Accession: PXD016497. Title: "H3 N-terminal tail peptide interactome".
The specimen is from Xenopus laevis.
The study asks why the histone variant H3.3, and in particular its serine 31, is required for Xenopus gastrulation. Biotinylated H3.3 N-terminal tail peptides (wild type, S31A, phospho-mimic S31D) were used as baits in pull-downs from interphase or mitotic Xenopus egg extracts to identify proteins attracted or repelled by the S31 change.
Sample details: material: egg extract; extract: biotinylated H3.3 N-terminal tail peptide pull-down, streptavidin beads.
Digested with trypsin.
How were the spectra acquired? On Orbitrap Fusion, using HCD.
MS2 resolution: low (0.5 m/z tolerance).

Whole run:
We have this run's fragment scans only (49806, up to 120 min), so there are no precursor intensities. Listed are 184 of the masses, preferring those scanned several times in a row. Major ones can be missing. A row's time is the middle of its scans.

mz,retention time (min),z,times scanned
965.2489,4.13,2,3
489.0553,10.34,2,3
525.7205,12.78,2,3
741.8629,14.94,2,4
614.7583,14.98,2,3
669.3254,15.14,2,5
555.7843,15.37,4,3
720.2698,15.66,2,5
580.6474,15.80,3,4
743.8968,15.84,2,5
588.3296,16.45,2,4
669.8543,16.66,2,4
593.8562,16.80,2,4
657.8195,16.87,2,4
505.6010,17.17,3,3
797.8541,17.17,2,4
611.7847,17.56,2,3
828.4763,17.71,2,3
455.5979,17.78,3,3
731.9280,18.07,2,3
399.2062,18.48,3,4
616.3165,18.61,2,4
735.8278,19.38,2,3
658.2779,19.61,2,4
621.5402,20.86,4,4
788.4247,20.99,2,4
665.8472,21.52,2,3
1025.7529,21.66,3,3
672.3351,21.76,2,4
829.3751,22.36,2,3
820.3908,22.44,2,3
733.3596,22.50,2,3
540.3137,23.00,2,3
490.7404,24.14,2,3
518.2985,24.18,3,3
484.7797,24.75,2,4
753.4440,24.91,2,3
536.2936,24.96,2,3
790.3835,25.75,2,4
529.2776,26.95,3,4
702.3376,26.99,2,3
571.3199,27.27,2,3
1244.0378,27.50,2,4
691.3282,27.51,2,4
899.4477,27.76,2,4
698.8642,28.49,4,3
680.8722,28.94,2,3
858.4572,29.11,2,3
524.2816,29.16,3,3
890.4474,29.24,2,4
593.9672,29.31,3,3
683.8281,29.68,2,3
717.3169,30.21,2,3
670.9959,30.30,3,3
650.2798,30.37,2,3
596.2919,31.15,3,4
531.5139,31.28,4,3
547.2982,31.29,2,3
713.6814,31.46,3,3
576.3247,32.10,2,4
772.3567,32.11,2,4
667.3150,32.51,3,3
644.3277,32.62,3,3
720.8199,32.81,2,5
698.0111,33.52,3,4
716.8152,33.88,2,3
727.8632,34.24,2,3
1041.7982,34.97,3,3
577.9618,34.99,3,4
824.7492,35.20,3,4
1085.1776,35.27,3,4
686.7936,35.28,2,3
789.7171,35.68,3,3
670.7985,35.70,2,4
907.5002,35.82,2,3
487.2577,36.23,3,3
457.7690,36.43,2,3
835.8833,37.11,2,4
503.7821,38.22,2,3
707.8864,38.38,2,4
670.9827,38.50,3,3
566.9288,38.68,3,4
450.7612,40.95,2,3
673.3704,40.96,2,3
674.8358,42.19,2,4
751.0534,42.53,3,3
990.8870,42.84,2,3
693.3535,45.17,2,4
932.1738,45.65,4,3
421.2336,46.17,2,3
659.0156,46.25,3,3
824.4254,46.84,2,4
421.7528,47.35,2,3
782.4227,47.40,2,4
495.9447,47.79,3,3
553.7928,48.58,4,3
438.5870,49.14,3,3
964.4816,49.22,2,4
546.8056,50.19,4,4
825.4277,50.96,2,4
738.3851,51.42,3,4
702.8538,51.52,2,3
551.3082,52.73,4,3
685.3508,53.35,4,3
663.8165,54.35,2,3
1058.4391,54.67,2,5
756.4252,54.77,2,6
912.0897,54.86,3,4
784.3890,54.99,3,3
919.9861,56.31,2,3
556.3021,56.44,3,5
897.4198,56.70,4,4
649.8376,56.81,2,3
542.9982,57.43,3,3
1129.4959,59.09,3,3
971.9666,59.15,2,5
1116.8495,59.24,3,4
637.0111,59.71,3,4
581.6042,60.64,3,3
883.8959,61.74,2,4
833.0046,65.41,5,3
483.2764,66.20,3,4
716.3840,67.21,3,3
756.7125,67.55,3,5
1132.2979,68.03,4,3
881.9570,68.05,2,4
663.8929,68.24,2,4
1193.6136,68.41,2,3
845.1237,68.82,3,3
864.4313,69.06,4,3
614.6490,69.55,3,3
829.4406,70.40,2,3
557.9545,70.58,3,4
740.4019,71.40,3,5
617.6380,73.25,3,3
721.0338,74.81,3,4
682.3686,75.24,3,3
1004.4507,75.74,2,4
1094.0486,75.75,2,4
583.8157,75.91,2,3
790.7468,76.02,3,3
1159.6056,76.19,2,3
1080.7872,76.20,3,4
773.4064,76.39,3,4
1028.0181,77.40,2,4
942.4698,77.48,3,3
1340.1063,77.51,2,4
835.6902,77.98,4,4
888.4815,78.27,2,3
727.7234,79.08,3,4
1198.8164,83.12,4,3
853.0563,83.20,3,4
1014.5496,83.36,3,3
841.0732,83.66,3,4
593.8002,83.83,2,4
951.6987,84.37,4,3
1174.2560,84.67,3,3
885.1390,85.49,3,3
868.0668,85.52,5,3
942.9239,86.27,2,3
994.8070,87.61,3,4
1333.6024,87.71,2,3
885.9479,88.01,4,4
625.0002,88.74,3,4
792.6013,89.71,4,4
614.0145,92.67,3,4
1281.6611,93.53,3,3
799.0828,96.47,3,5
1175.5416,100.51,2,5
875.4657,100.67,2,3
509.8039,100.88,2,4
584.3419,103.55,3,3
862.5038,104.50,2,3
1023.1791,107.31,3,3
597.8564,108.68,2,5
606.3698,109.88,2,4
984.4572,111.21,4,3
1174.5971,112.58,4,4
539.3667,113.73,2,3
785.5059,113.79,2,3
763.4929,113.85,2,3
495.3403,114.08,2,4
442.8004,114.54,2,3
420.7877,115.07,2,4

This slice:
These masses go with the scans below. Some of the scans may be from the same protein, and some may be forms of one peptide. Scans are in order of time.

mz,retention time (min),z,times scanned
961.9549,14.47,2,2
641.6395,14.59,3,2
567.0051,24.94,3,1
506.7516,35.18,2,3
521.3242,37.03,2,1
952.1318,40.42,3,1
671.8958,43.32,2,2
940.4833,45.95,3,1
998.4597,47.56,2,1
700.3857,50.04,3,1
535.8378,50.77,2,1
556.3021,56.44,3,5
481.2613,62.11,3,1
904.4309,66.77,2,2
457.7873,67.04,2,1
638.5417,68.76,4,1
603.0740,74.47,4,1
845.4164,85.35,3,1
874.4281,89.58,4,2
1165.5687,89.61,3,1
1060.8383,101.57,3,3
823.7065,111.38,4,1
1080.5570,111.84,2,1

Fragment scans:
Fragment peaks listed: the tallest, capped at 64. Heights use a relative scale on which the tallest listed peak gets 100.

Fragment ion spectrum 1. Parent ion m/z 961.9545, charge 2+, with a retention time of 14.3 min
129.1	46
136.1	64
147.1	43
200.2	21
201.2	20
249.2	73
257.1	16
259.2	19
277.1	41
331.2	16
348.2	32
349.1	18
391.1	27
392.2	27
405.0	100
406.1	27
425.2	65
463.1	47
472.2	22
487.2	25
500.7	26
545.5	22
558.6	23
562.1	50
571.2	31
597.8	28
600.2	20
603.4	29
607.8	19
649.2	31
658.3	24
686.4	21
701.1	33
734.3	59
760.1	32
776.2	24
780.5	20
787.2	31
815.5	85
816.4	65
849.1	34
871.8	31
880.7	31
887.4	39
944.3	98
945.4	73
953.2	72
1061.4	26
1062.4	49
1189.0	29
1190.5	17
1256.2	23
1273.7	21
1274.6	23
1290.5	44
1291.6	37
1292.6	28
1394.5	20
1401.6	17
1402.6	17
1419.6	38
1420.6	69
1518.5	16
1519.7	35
Assignments:
y1 +K	147.1
y3 +YD	425.2
y4 +H	562.1
y5 +S	649.2
y8 +FQH	1061.4
y10 +TQ	1290.5
y11 +E	1419.6
y12 +V	1518.5
y12^2	760.1
y14^2 +LQ	880.7
b2 +YL	277.1
b3 +Q	405.0
b6 +VET	734.3
b10	1274.6
y1-H2O	129.1
y11-H2O	1401.6
b2-H2O	259.2
b4-NH3	487.2
a2	249.2
prec-H2O^2	953.2
b3 13C	406.1
y10 13C	1291.6
y11-H2O 13C	1402.6
Best match: YLQVETQFQHSHYDK
P(correct): 0.99

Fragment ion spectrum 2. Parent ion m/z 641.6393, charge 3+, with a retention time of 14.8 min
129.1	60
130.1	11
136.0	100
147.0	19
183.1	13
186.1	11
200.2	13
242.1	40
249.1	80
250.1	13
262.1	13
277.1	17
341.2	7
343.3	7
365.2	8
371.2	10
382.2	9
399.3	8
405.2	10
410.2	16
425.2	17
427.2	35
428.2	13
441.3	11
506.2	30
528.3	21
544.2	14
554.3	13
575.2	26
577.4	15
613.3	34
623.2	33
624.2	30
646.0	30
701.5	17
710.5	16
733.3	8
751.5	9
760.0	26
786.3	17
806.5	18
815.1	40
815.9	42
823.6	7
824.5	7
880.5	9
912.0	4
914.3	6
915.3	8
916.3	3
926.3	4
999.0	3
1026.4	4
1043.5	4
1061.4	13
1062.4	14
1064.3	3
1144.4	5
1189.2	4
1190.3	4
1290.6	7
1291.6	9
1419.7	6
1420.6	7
Same neutral mass as scan 1, at another charge. Recurring here: scan 1's b2, b3, y1, y3, y8, y10, y11 and y12^2.
Assignments:
y1 +K	147.0
y2 +D	262.1
y3 +Y	425.2
y6 +HSH	786.3
y7 +Q	914.3
y8 +F	1061.4
y10 +TQ	1290.6
y10^2	646.0
y11 +E	1419.7
y11^2	710.5
y12^2 +V	760.0
b2 +YL	277.1
b3 +Q	405.2
y1-H2O	129.1
y4-H2O	544.2
y8-H2O	1043.5
y11-H2O^2	701.5
y13-H2O^2	815.1
a2	249.1
imm(Y)	136.0
Best match: YLQVETQFQHSHYDK
P(correct): 0.99

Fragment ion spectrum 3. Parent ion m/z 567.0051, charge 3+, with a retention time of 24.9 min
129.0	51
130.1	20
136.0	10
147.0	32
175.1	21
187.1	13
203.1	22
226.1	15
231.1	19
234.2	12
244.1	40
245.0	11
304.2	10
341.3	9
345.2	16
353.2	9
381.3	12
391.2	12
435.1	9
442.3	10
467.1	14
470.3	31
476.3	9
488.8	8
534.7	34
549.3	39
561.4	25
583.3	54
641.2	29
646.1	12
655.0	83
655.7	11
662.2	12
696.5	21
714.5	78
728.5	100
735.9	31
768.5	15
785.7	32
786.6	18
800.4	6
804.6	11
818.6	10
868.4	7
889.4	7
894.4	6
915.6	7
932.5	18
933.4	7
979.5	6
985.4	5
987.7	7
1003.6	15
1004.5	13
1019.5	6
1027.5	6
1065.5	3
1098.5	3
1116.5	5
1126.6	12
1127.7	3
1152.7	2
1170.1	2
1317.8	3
Assignments:
y1 +K	147.0
y2 +P	244.1
y3 +F	391.2
y6 +QRE	804.6
y7 +Q	932.5
y7^2	467.1
y8 +A	1003.6
y9 +I	1116.5
b4	470.3
b5 +L	583.3
b6 +I	696.5
b11^2	655.0
b12^2 +F	728.5
y2-H2O	226.1
b11-H2O^2	646.1
y7 13C	933.4
Best match: RVTILIAQQREFPK
P(correct): 0.99

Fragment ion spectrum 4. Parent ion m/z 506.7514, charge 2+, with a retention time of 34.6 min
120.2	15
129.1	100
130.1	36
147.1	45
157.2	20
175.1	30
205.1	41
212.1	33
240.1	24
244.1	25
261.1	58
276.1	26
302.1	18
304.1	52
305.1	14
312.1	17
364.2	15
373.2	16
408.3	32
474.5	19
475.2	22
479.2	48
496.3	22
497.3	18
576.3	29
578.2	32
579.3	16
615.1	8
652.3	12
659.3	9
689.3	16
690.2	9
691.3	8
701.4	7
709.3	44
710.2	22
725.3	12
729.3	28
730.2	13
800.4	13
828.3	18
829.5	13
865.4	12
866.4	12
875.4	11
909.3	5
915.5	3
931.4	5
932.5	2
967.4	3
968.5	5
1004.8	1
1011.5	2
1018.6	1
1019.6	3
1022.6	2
Assignments:
y1 +K	147.1
y2 +N	261.1
y3 +F	408.3
y4 +A	479.2
y4^2	240.1
y5 +V	578.2
y6 +M	709.3
y8 +GV	865.4
b2 +M(+15.99)G	205.1
b3 +V	304.1
y1-H2O	129.1
y2-NH3	244.1
a3	276.1
imm(F)	120.2
y5 13C	579.3
y6 13C	710.2
Best match: M(+15.99)GVMVAFNK
P(correct): 0.99

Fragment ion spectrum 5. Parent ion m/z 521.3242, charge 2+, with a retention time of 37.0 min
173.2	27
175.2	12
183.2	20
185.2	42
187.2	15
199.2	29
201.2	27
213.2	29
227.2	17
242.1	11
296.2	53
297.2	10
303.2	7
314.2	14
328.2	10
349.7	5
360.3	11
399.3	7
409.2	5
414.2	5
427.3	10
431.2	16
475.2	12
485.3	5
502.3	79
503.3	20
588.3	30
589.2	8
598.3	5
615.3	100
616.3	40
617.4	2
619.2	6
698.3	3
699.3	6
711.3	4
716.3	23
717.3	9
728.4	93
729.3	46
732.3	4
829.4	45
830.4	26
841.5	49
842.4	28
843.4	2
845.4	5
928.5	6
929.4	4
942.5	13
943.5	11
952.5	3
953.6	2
Assignments:
y1 +R	175.2
y2 +Q	303.2
y3 +Q	431.2
y4 +A	502.3
y5 +I	615.3
y6 +L	728.4
y7 +I	841.5
y8 +T	942.5
b2 +VT	201.2
b3 +I	314.2
b4 +L	427.3
y3-NH3	414.2
y4-NH3	485.3
y5-NH3	598.3
b2-H2O	183.2
b3-H2O	296.2
b4-H2O	409.2
a2	173.2
a4	399.3
y4 13C	503.3
y5 13C	616.3
y6 13C	729.3
y7 13C	842.4
Best match: VTILIAQQR
P(correct): 0.99

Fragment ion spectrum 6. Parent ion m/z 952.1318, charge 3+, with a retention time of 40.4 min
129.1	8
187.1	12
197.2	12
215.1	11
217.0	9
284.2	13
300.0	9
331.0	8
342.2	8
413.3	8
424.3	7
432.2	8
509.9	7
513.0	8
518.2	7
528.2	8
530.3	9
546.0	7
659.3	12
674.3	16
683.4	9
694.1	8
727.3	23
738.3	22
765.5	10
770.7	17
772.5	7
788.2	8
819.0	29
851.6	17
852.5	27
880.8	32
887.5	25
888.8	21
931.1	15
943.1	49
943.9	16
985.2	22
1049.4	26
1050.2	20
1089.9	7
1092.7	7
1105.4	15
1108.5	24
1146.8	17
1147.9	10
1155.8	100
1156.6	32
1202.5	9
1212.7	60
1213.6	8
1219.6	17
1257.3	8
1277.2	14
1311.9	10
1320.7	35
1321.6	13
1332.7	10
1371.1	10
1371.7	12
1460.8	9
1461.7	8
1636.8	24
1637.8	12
Assignments:
y6	738.3
y7 +L	851.6
y9 +QE	1108.5
y12^2 +GTV	683.4
y13^2 +S	727.3
y15 +PS	1636.8
y15^2	819.0
y18^2 +GFK	985.2
y19^2 +E	1049.4
y21^2 +PD	1155.8
y22^2 +N	1212.7
y23^2 +E	1277.2
y24^2 +S	1320.7
y24^3	880.8
y25^2 +T	1371.1
b2 +IT	215.1
b9	943.1
y1-H2O	129.1
y2-NH3	217.0
b2-H2O	197.2
b3-H2O	284.2
b4-H2O	413.3
b5-NH3	528.2
a2	187.1
y14^2 or y21^3	770.7
y15 13C	1637.8
Best match: ITSENPDEGFKPSSGTVQELNFRSSK
P(correct): 0.99

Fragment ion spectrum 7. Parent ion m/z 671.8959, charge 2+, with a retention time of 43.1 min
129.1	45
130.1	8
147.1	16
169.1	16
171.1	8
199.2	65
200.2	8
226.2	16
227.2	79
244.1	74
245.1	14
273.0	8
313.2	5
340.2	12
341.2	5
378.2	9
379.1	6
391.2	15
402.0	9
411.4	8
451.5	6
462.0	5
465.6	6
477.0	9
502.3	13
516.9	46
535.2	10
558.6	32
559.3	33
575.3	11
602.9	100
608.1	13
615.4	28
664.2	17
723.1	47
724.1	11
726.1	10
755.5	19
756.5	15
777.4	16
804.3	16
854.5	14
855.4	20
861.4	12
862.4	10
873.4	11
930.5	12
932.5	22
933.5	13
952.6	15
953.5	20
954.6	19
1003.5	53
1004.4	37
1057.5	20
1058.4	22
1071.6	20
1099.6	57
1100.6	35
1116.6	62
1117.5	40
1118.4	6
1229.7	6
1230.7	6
Against scan 3, this peptide measures about 356.22 Da lighter. Shared peaks include that scan's y1, y2, y3, y6, y7, y8 and y9. Moved by the same mass, divided by the ion's charge: scan 3's b5 to 227.2 (b2 here), b6 to 340.2 (b3 here), b11^2 to 477.0 (b8^2 here).
Assignments:
y1 +K	147.1
y2 +P	244.1
y3 +F	391.2
y6 +QRE	804.3
y7 +Q	932.5
y8 +A	1003.5
y9 +I	1116.6
y9^2	558.6
y10 +L	1229.7
y10^2	615.4
b2 +IL	227.2
b3 +I	340.2
b4 +A	411.4
b8	952.6
b8^2	477.0
b9 +F	1099.6
y1-H2O	129.1
y2-H2O	226.2
a2	199.2
a9	1071.6
y8^2 or y4-H2O	502.3
y7 13C	933.5
y8 13C	1004.4
b9 13C	1100.6
y9 13C	1117.5
Best match: ILIAQQREFPK
P(correct): 0.99

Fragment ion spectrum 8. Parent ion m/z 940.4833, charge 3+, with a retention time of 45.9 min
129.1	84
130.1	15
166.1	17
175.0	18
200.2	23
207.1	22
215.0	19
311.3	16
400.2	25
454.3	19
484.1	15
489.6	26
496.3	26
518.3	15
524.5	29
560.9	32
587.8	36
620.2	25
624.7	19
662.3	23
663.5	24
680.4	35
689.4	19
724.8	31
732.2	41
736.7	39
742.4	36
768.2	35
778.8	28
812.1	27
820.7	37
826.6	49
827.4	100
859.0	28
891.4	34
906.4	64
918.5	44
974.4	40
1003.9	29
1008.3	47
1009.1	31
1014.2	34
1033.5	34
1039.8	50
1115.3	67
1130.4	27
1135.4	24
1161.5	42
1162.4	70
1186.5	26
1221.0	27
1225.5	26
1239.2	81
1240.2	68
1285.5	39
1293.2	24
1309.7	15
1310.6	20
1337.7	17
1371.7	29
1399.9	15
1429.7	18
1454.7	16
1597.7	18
Assignments:
y1 +R	175.0
y6	732.2
y8 +YL	1008.3
y11 +SFE	1371.7
y17^2	1014.2
y19^2 +SD	1115.3
b4	454.3
b10^2	560.9
b11^2 +K	624.7
b12^2 +E	689.4
b13^2 +A	724.8
b14^2 +S	768.2
b21^3	820.7
b12-H2O^2	680.4
b21-H2O^2	1221.0
b8 or b16^2	906.4
y8 13C	1009.1
Best match: AIIRHSDLITKEASFEYLQNEGER
P(correct): 0.99

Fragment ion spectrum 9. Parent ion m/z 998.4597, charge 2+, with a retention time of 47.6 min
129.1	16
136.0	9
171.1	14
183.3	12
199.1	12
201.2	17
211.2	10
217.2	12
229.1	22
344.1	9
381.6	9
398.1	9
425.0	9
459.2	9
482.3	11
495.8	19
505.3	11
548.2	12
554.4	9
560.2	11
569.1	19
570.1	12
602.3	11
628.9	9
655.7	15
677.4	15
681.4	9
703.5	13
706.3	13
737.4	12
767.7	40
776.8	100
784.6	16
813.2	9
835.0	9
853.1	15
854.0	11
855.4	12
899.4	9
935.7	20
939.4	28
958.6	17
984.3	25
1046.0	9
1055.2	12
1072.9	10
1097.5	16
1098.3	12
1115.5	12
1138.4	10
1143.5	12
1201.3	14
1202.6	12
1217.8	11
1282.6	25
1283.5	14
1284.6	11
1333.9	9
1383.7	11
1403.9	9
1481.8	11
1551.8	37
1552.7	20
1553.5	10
Assignments:
y4	482.3
y5 +S	569.1
y6 +H	706.3
y7 +F	853.1
y8 +M	984.3
y9 +I	1097.5
y11 +GQ	1282.6
y12 +T	1383.7
y14 +PA	1551.8
y14^2	776.8
b2 +EV	229.1
b9	899.4
b11 +IM	1143.5
y1-H2O	129.1
y14-H2O^2	767.7
b2-H2O	211.2
a2	201.2
imm(Y)	136.0
y7 13C	854.0
y11 13C	1283.5
y14 13C	1552.7
Best match: EVTDPATGQIMFHSYGDK
P(correct): 0.99

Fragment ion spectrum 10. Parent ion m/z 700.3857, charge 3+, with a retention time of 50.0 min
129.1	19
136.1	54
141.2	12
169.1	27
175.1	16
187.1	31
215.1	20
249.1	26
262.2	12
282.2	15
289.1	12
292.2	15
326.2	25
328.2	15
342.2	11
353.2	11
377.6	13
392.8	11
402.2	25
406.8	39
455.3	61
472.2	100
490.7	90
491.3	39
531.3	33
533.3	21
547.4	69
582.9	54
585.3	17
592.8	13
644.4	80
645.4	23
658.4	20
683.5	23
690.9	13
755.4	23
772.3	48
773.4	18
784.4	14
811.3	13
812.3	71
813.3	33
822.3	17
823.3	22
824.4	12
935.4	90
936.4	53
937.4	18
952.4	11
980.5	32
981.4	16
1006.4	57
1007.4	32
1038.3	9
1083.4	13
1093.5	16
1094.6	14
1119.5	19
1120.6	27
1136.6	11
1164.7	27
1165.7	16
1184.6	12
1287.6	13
Assignments:
y1 +R	175.1
y2 +N	289.1
y3 +L	402.2
y4 +E	531.3
y5 +L	644.4
y6 +Q	772.3
y7 +Y	935.4
y8 +A	1006.4
y9 +L	1119.5
y11 +PA	1287.6
b5	683.5
b5^2	342.2
b6 +E	812.3
b6^2	406.8
b7^2 +P	455.3
b8 +A	980.5
b8^2	490.7
b9 +L	1093.5
b9^2	547.4
b10 +A	1164.7
b10^2	582.9
y6-NH3	755.4
a2	249.1
a6	784.4
imm(Y)	136.1
y5 13C	645.4
y6 13C	773.4
b6 13C	813.3
y7 13C	936.4
b8 13C	981.4
y8 13C	1007.4
b10 13C	1165.7
Best match: IYRHLEPALAYQLELNR
P(correct): 0.99

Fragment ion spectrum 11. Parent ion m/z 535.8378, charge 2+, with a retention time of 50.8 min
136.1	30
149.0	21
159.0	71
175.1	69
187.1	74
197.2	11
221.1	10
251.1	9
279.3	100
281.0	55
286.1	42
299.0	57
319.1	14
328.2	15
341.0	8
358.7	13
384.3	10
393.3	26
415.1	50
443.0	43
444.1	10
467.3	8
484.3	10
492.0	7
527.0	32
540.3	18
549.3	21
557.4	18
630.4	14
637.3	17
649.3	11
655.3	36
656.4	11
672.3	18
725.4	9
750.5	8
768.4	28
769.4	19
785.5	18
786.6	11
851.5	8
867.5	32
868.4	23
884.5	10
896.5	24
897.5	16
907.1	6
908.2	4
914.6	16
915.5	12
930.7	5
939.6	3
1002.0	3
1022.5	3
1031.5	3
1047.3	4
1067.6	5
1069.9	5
Assignments:
y1 +R	175.1
y4 +LLR	557.4
y4^2	279.3
y5 +D	672.3
y6 +L	785.5
y6^2	393.3
y7 +V	884.5
y7^2	443.0
b2 +SV	187.1
b3 +V	286.1
b8	896.5
y4-NH3	540.3
y6-NH3	768.4
y6-H2O^2	384.3
a2	159.0
prec-H2O^2	527.0
y6 13C	786.6
b8 13C	897.5
Best match: SVVLDLLRR
P(correct): 0.99

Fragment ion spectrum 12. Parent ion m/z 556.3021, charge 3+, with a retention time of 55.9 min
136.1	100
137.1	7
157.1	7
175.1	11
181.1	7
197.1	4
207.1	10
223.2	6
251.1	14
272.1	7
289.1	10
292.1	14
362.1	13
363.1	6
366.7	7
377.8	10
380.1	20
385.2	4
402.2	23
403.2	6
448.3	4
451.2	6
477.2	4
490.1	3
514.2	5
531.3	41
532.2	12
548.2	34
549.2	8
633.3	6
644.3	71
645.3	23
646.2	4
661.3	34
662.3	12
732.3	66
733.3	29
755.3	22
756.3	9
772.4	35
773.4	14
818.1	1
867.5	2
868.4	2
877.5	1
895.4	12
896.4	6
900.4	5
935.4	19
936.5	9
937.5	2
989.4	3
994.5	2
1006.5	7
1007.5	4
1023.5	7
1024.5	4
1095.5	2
Relative to scan 10, this peptide measures about 432.25 Da lighter. Recurring here: scan 10's y1, y2, y3, y4, y5, y6, y7 and y8. Moved by the same mass: scan 10's b5 to 251.1 (b2 here), b6 to 380.1 (b3 here), b8 to 548.2 (b5 here), b9 to 661.3 (b6 here), b10 to 732.3 (b7 here).
Assignments:
y1 +R	175.1
y2 +N	289.1
y3 +L	402.2
y4 +E	531.3
y5 +L	644.3
y6 +Q	772.4
y7 +Y	935.4
y8 +A	1006.5
b2 +HL	251.1
b3 +E	380.1
b4 +P	477.2
b5 +A	548.2
b6 +L	661.3
b7 +A	732.3
b7^2	366.7
b8 +Y	895.4
b8^2	448.3
b9 +Q	1023.5
y1-H2O	157.1
y2-NH3	272.1
y3-NH3	385.2
y4-NH3	514.2
y6-NH3	755.3
b3-H2O	362.1
a2	223.2
imm(Y)	136.1
y3 13C	403.2
y4 13C	532.2
b5 13C	549.2
y5 13C	645.3
b6 13C	662.3
b7 13C	733.3
y6-NH3 13C	756.3
y6 13C	773.4
b8 13C	896.4
y7 13C	936.5
y8 13C	1007.5
b9 13C	1024.5
Best match: HLEPALAYQLELNR
P(correct): 0.99

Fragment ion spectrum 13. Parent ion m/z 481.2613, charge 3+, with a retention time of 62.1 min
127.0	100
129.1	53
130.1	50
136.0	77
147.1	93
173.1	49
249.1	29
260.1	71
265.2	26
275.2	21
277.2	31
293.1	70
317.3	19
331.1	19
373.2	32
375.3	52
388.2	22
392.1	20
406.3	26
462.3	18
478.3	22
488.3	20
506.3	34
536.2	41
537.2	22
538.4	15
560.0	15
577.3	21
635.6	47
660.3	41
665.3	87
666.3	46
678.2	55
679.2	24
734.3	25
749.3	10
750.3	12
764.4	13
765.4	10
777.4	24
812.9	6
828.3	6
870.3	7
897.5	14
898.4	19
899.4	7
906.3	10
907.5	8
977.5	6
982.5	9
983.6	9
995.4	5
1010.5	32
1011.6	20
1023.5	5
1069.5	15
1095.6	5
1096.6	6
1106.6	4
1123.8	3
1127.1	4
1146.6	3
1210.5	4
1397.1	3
Assignments:
y1 +K	147.1
y2 +I	260.1
y3 +L	373.2
y4 +Y	536.2
y5 +E	665.3
y6 +V	764.4
y10^2	635.6
y11^3 +D	462.3
b2 +GD	173.1
b5 +FRT	577.3
b6 +T	678.2
b7 +V	777.4
b8 +E	906.3
b9 +Y	1069.5
y1-H2O	129.1
b6-H2O	660.3
b6-NH3^2 or b6-H2O^2	331.1
imm(Y)	136.0
y5 13C	666.3
b6 13C	679.2
Best match: GDFRTTVEYLIK
P(correct): 0.99

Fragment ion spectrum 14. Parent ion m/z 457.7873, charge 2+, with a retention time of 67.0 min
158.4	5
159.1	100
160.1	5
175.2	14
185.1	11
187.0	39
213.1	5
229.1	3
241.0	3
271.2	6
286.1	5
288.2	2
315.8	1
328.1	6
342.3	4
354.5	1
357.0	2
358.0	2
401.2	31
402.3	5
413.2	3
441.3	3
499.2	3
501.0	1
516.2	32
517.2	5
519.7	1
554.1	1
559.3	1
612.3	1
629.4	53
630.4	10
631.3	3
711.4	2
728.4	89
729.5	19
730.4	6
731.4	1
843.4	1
Compared with scan 11, the neutral mass is about 156.10 Da lighter. Shared peaks include scan 11's b2, b3 and y1. Moved by the same mass: scan 11's y4 to 401.2 (y3 here), y5 to 516.2 (y4 here), y6 to 629.4 (y5 here), y7 to 728.4 (y6 here).
Assignments:
y1 +R	175.2
y2 +L	288.2
y3 +L	401.2
y4 +D	516.2
y5 +L	629.4
y6 +V	728.4
b2 +SV	187.0
b3 +V	286.1
y2-NH3	271.2
y4-NH3	499.2
y6-NH3	711.4
a2	159.1
y3 13C	402.3
y4 13C	517.2
y5 13C	630.4
y6 13C	729.5
Best match: SVVLDLLR
P(correct): 0.99

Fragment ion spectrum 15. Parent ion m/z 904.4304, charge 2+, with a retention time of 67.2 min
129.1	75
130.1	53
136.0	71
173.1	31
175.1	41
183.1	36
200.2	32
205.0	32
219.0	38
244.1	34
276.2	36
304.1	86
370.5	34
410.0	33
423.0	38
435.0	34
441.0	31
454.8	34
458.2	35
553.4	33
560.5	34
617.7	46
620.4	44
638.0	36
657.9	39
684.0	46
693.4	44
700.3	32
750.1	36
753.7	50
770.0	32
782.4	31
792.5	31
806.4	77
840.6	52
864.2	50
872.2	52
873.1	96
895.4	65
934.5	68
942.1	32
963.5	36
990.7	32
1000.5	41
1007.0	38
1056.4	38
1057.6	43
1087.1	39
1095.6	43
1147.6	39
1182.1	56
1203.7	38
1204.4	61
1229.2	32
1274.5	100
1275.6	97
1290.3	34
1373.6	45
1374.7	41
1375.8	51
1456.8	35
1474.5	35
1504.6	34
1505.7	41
Against scan 4, the neutral mass is about 795.36 Da heavier. Recurring here: scan 4's b2 and b3. Moved by the same mass, divided by the ion's charge: that scan's y2 to 1056.4 (y8 here), y3 to 1203.7 (y9 here), y4 to 1274.5 (y10 here), y4^2 to 638.0 (y10^2 here), y5 to 1373.6 (y11 here).
Assignments:
y1 +R	175.1
y3 +FT	423.0
y8	1056.4
y9 +F	1203.7
y10 +A	1274.5
y10^2	638.0
y11 +V	1373.6
y12 +M	1504.6
b2 +M(+15.99)G	205.0
b3 +V	304.1
b4 +M	435.0
y2 or a3	276.2
prec-H2O^2	895.4
y10 13C	1275.6
y11 13C	1374.7
Best match: M(+15.99)GVMVAFNKFEDFTR
P(correct): 0.99

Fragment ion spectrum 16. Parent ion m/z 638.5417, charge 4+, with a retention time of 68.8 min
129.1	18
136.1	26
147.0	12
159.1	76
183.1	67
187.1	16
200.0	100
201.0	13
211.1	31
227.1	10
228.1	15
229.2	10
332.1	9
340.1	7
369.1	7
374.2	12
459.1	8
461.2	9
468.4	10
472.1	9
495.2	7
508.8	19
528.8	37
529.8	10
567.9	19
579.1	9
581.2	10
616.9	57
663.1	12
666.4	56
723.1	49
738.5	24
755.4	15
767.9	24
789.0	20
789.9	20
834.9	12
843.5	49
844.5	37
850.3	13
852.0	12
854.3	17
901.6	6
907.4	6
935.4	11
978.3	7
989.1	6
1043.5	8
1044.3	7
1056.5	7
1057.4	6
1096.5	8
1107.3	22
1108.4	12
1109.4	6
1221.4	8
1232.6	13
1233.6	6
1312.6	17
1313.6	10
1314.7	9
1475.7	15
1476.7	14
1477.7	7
Assignments:
y1 +K	147.0
y8^2	508.8
y10^2 +SE	616.9
y11^2 +V	666.4
y12^2 +L	723.1
y14^2 +EE	852.0
b2 +SV	187.1
b8	978.3
b9 +E	1107.3
y1-H2O	129.1
a2	159.1
y10 or y20^2	1232.6
b9 13C	1108.4
Best match: SVDRM(+15.99)EDEELVSEFRTFCQSK
P(correct): 0.99

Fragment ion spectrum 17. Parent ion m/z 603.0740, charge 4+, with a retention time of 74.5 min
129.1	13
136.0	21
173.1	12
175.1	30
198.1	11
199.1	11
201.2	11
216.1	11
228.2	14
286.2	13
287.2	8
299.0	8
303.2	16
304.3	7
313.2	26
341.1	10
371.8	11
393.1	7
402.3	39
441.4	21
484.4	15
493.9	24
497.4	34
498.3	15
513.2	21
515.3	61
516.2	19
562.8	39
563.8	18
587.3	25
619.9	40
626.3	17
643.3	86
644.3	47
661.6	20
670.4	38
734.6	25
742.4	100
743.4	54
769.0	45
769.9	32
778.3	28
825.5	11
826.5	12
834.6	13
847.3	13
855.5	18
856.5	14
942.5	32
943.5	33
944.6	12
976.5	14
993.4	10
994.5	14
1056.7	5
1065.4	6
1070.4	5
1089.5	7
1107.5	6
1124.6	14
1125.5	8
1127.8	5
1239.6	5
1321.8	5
Assignments:
y1 +R	175.1
y2 +Q	303.2
y3 +V	402.3
y4 +L	515.3
y5 +Q	643.3
y6 +V	742.4
y6^2	371.8
y7 +I	855.5
y8 +S	942.5
b8	993.4
b8^2	497.4
b9 +M	1124.6
b9^2	562.8
b10^2 +N	619.9
b11^2 +T	670.4
b12^2 +Q	734.6
b13^2 +S	778.3
b14^2 +I	834.6
y2-NH3	286.2
b8-NH3	976.5
b9-NH3	1107.5
b13-H2O^2	769.0
b14-H2O^2	825.5
y4 13C	516.2
y5 13C	644.3
y6 13C	743.4
b9 13C	1125.5
Best match: KADREVFFMNTQSIVQLVQR
P(correct): 0.99

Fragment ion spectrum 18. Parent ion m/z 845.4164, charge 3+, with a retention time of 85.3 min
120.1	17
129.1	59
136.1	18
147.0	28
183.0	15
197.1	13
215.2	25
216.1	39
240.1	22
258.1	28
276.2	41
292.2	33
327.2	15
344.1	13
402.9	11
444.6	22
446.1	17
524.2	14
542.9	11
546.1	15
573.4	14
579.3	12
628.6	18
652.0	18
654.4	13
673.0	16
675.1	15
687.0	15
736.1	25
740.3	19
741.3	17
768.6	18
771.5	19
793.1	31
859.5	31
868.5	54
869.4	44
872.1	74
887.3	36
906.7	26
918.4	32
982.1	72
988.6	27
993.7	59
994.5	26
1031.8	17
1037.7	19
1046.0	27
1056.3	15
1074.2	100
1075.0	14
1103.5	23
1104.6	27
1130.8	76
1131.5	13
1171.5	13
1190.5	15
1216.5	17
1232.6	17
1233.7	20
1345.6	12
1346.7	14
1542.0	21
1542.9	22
Assignments:
y1 +K	147.0
y6^2	327.2
y7 +S	740.3
y10 +CIF	1103.5
y11 +E	1232.6
y12 +L	1345.6
y14^2 +PV	771.5
y18^2	993.7
b2 +EQ	258.1
b9^2	546.1
b11^2 +VL	652.0
y1-H2O	129.1
b2-H2O	240.1
b10-H2O	1171.5
y8 or y16^2	887.3
imm(F)	120.1
imm(Y)	136.1
Best match: EQYKPDMTPVLECIFSHAQVAK
P(correct): 0.90

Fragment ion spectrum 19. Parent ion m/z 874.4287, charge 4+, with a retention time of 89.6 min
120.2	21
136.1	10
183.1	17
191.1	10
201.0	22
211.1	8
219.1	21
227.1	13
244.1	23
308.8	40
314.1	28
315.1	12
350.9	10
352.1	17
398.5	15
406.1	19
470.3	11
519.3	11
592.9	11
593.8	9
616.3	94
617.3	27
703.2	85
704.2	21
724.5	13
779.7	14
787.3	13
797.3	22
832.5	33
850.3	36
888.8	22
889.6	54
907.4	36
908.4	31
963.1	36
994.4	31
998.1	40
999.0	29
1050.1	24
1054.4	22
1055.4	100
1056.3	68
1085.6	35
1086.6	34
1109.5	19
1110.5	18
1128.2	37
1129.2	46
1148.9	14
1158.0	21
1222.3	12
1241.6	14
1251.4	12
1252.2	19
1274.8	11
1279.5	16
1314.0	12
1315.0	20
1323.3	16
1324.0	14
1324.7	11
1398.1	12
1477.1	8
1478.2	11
Assignments:
y3 +CQR	406.1
y4 +L	519.3
y5 +P	616.3
y5^2	308.8
y6 +S	703.2
y6^2	352.1
y7 +F	850.3
y8 +G	907.4
y9 +S	994.4
y10 +D	1109.5
y20^2	1158.0
y22^2 +LE	1279.5
y24^2 +TH	1398.1
y26^2 +SA	1477.1
y28^3 +PI	1055.4
b2 +MS	219.1
b16^2	889.6
b18^2 +SE	998.1
b19^2 +L	1054.4
b20^2 +F	1128.2
b22^2 +MD	1251.4
b24^2 +SG	1323.3
y20-H2O^2	1148.9
b2-H2O	201.0
b3-H2O	314.1
y5 13C	617.3
Best match: MSLPISATHLEINRQSSELFMDSGFSPLCQR
P(correct): 0.99

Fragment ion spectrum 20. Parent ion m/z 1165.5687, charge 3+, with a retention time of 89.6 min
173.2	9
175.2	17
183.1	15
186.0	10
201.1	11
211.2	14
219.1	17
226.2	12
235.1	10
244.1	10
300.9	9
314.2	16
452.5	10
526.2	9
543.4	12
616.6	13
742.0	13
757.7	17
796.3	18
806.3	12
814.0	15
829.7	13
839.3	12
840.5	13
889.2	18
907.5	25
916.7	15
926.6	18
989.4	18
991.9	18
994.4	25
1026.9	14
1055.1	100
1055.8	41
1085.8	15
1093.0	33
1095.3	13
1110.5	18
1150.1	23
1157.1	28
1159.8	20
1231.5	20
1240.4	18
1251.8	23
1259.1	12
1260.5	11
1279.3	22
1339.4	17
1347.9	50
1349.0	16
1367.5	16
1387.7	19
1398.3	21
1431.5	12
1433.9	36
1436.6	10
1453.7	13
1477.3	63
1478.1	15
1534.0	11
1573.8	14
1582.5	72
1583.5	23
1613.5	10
Same neutral mass as scan 19, in a different charge state and at about the same time. The peaks in common include scan 19's b2, y8, y9, y22^2, y24^2 and y26^2.
Assignments:
y1 +R	175.2
y8	907.5
y9 +S	994.4
y11 +MD	1240.4
y12 +F	1387.7
y22^2	1279.3
y23^2 +H	1347.9
y24^2 +T	1398.3
y25^2 +A	1433.9
y26^2 +S	1477.3
y27^2 +I	1534.0
y28^2 +P	1582.5
y29^3 +L	1093.0
b2 +MS	219.1
b10^2	526.2
b21^3	796.3
b2-H2O	201.1
b3-H2O	314.2
prec-H2O^3	1159.8
Best match: MSLPISATHLEINRQSSELFMDSGFSPLCQR
P(correct): 0.99

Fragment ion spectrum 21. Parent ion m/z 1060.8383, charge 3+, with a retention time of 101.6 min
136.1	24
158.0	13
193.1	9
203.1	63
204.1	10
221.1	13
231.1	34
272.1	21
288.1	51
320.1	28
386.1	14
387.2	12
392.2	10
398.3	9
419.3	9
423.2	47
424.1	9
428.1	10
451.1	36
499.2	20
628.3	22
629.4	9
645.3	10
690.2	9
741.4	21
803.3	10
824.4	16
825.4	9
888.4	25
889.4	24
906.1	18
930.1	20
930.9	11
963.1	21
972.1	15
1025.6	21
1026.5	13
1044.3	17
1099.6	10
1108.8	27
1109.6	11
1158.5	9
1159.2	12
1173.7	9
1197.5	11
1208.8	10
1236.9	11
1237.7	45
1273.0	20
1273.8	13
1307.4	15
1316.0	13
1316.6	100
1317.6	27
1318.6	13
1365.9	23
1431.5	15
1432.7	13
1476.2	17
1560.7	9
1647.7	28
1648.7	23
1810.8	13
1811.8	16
Assignments:
y2 +PR	272.1
y3 +N	386.1
y4 +L	499.2
y5 +E	628.3
y6 +L	741.4
y7 +F	888.4
y8 +H	1025.6
y11 +GSF	1316.6
y12 +D	1431.5
y13 +E	1560.7
y14 +S	1647.7
y14^2	824.4
y15 +Y	1810.8
y15^2	906.1
y17^2 +YL	1044.3
y18^2 +E	1108.8
y19^2 +V	1158.5
y20^2 +T	1208.8
y21^2 +G	1236.9
y22^2 +A	1273.0
y23^2 +S	1316.0
y24^2 +V	1365.9
y26^2 +GY	1476.2
b2 +MV	231.1
b3 +G	288.1
b4 +Y	451.1
y1-NH3	158.0
y18-H2O^2	1099.6
a2	203.1
a4	423.2
imm(Y)	136.1
y5 13C	629.4
y8 13C	1026.5
y11 13C	1317.6
y12 13C	1432.7
y14 13C	1648.7
y15 13C	1811.8
Best match: MVGYVSAGTVEYLYSEDGSFHFLELNPR
P(correct): 0.99

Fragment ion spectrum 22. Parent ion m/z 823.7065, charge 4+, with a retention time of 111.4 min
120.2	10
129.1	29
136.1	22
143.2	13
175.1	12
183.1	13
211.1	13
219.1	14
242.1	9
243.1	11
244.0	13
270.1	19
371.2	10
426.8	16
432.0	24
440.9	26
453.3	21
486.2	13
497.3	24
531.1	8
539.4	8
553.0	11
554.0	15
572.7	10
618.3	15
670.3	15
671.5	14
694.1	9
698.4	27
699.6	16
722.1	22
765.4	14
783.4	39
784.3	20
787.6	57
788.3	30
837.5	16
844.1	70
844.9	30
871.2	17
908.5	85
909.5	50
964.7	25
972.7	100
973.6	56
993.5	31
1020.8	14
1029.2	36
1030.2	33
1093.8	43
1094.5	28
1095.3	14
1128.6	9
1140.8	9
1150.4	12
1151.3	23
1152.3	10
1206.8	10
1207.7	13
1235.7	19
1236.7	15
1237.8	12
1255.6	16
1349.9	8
Assignments:
y1 +R	175.1
y6	698.4
y13^2	722.1
y14^2 +M	787.6
y15^2 +I	844.1
y16^2 +E	908.5
y17^2 +Q	972.7
y18^2 +L	1029.2
y19^2 +E	1093.8
y20^2 +L	1150.4
y21^2 +L	1206.8
y22^2 +P	1255.6
b3 +TLR	371.2
b4 +D	486.2
b6 +PS	670.3
b7 +L	783.4
b8^2 +P	440.9
b9 +L	993.5
b9^2	497.3
b10^2 +L	554.0
b11 +E	1235.7
b11^2	618.3
b7-H2O	765.4
a11	1207.7
b7 13C	784.3
b11 13C	1236.7
Best match: TLRDPSLPLLELQEIMTSVSTRIPPTVER
P(correct): 0.99

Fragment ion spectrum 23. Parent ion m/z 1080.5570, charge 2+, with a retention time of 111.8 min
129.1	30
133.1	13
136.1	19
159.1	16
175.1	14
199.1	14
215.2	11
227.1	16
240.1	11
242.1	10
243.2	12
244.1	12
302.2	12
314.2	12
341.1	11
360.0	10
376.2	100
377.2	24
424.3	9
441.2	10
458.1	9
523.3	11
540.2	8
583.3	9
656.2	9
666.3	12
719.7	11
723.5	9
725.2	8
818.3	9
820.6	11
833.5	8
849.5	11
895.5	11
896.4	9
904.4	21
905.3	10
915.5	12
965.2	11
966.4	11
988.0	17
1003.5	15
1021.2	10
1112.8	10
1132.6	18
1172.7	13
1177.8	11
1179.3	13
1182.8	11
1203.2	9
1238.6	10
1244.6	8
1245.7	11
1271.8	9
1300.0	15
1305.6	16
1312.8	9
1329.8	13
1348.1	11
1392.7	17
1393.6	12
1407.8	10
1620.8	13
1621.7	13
Assignments:
y1 +R	175.1
y4 +PSV	458.1
y7 +FNN	833.5
y8 +A	904.4
y9 +V	1003.5
y10 +E	1132.6
y11 +L	1245.7
y14 +MDE	1620.8
b2 +LL	227.1
b5 +LEA	540.2
b8 +MDE	915.5
b11-H2O	1238.6
a2	199.1
y4-NH3 or a4	441.2
y8 13C	905.3
y14 13C	1621.7
Best match: LLLEAMDELEVAFNNPSVR
P(correct): 0.99

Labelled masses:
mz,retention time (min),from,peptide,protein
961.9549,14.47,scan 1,YLQVETQFQHSHYDK,acetyl-CoA carboxylase (A0A1L8HZX3)
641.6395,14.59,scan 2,YLQVETQFQHSHYDK,acetyl-CoA carboxylase (A0A1L8HZX3)
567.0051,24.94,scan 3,RVTILIAQQREFPK,acetyl-CoA carboxylase (A0A1L8HZX3)
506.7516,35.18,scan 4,M(+15.99)GVMVAFNK,acetyl-CoA carboxylase (A0A1L8HZX3)
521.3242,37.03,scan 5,VTILIAQQR,acetyl-CoA carboxylase (A0A1L8HZX3)
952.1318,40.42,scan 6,ITSENPDEGFKPSSGTVQELNFRSSK,acetyl-CoA carboxylase (A0A1L8HZX3)
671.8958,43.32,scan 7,ILIAQQREFPK,acetyl-CoA carboxylase (A0A1L8HZX3)
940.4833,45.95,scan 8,AIIRHSDLITKEASFEYLQNEGER,acetyl-CoA carboxylase (A0A1L8HZX3)
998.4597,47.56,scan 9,EVTDPATGQIMFHSYGDK,acetyl-CoA carboxylase (A0A1L8HZX3)
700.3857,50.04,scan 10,IYRHLEPALAYQLELNR,acetyl-CoA carboxylase (A0A1L8HZX3)
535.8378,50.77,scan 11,SVVLDLLRR,acetyl-CoA carboxylase (A0A1L8HZX3)
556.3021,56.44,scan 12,HLEPALAYQLELNR,acetyl-CoA carboxylase (A0A1L8HZX3)
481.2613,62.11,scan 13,GDFRTTVEYLIK,acetyl-CoA carboxylase (A0A1L8HZX3)
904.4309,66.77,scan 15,M(+15.99)GVMVAFNKFEDFTR,acetyl-CoA carboxylase (A0A1L8HZX3)
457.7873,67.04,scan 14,SVVLDLLR,acetyl-CoA carboxylase (A0A1L8HZX3)
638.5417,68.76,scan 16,SVDRM(+15.99)EDEELVSEFRTFCQSK,acetyl-CoA carboxylase (A0A1L8HZX3)
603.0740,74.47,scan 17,KADREVFFMNTQSIVQLVQR,acetyl-CoA carboxylase (A0A1L8HZX3)
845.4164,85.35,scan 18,EQYKPDMTPVLECIFSHAQVAK,acetyl-CoA carboxylase (A0A1L8HZX3)
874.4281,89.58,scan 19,MSLPISATHLEINRQSSELFMDSGFSPLCQR,acetyl-CoA carboxylase (A0A1L8HZX3)
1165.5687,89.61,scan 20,MSLPISATHLEINRQSSELFMDSGFSPLCQR,acetyl-CoA carboxylase (A0A1L8HZX3)
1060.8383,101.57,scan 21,MVGYVSAGTVEYLYSEDGSFHFLELNPR,acetyl-CoA carboxylase (A0A1L8HZX3)
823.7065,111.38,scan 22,TLRDPSLPLLELQEIMTSVSTRIPPTVER,acetyl-CoA carboxylase (A0A1L8HZX3)
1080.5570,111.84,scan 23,LLLEAMDELEVAFNNPSVR,acetyl-CoA carboxylase (A0A1L8HZX3)

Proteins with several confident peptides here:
- Scans 1, 2, 3, 4, 5, 6, 7, 8, 9, 10, 11, 12, 13, 14, 15, 16, 17, 18, 19, 20, 21, 22 and 23: 21 peptides of acetyl-CoA carboxylase (LOC108715603, A0A1L8HZX3). These scans cover residues 517-544, 613-638, 688-699, 991-1019, 1058-1077, 1088-1111, 1118-1139, 1303-1348, 1397-1417, 1428-1441, 1456-1472, 1512-1554 and 1634-1651 of its 2426 residues.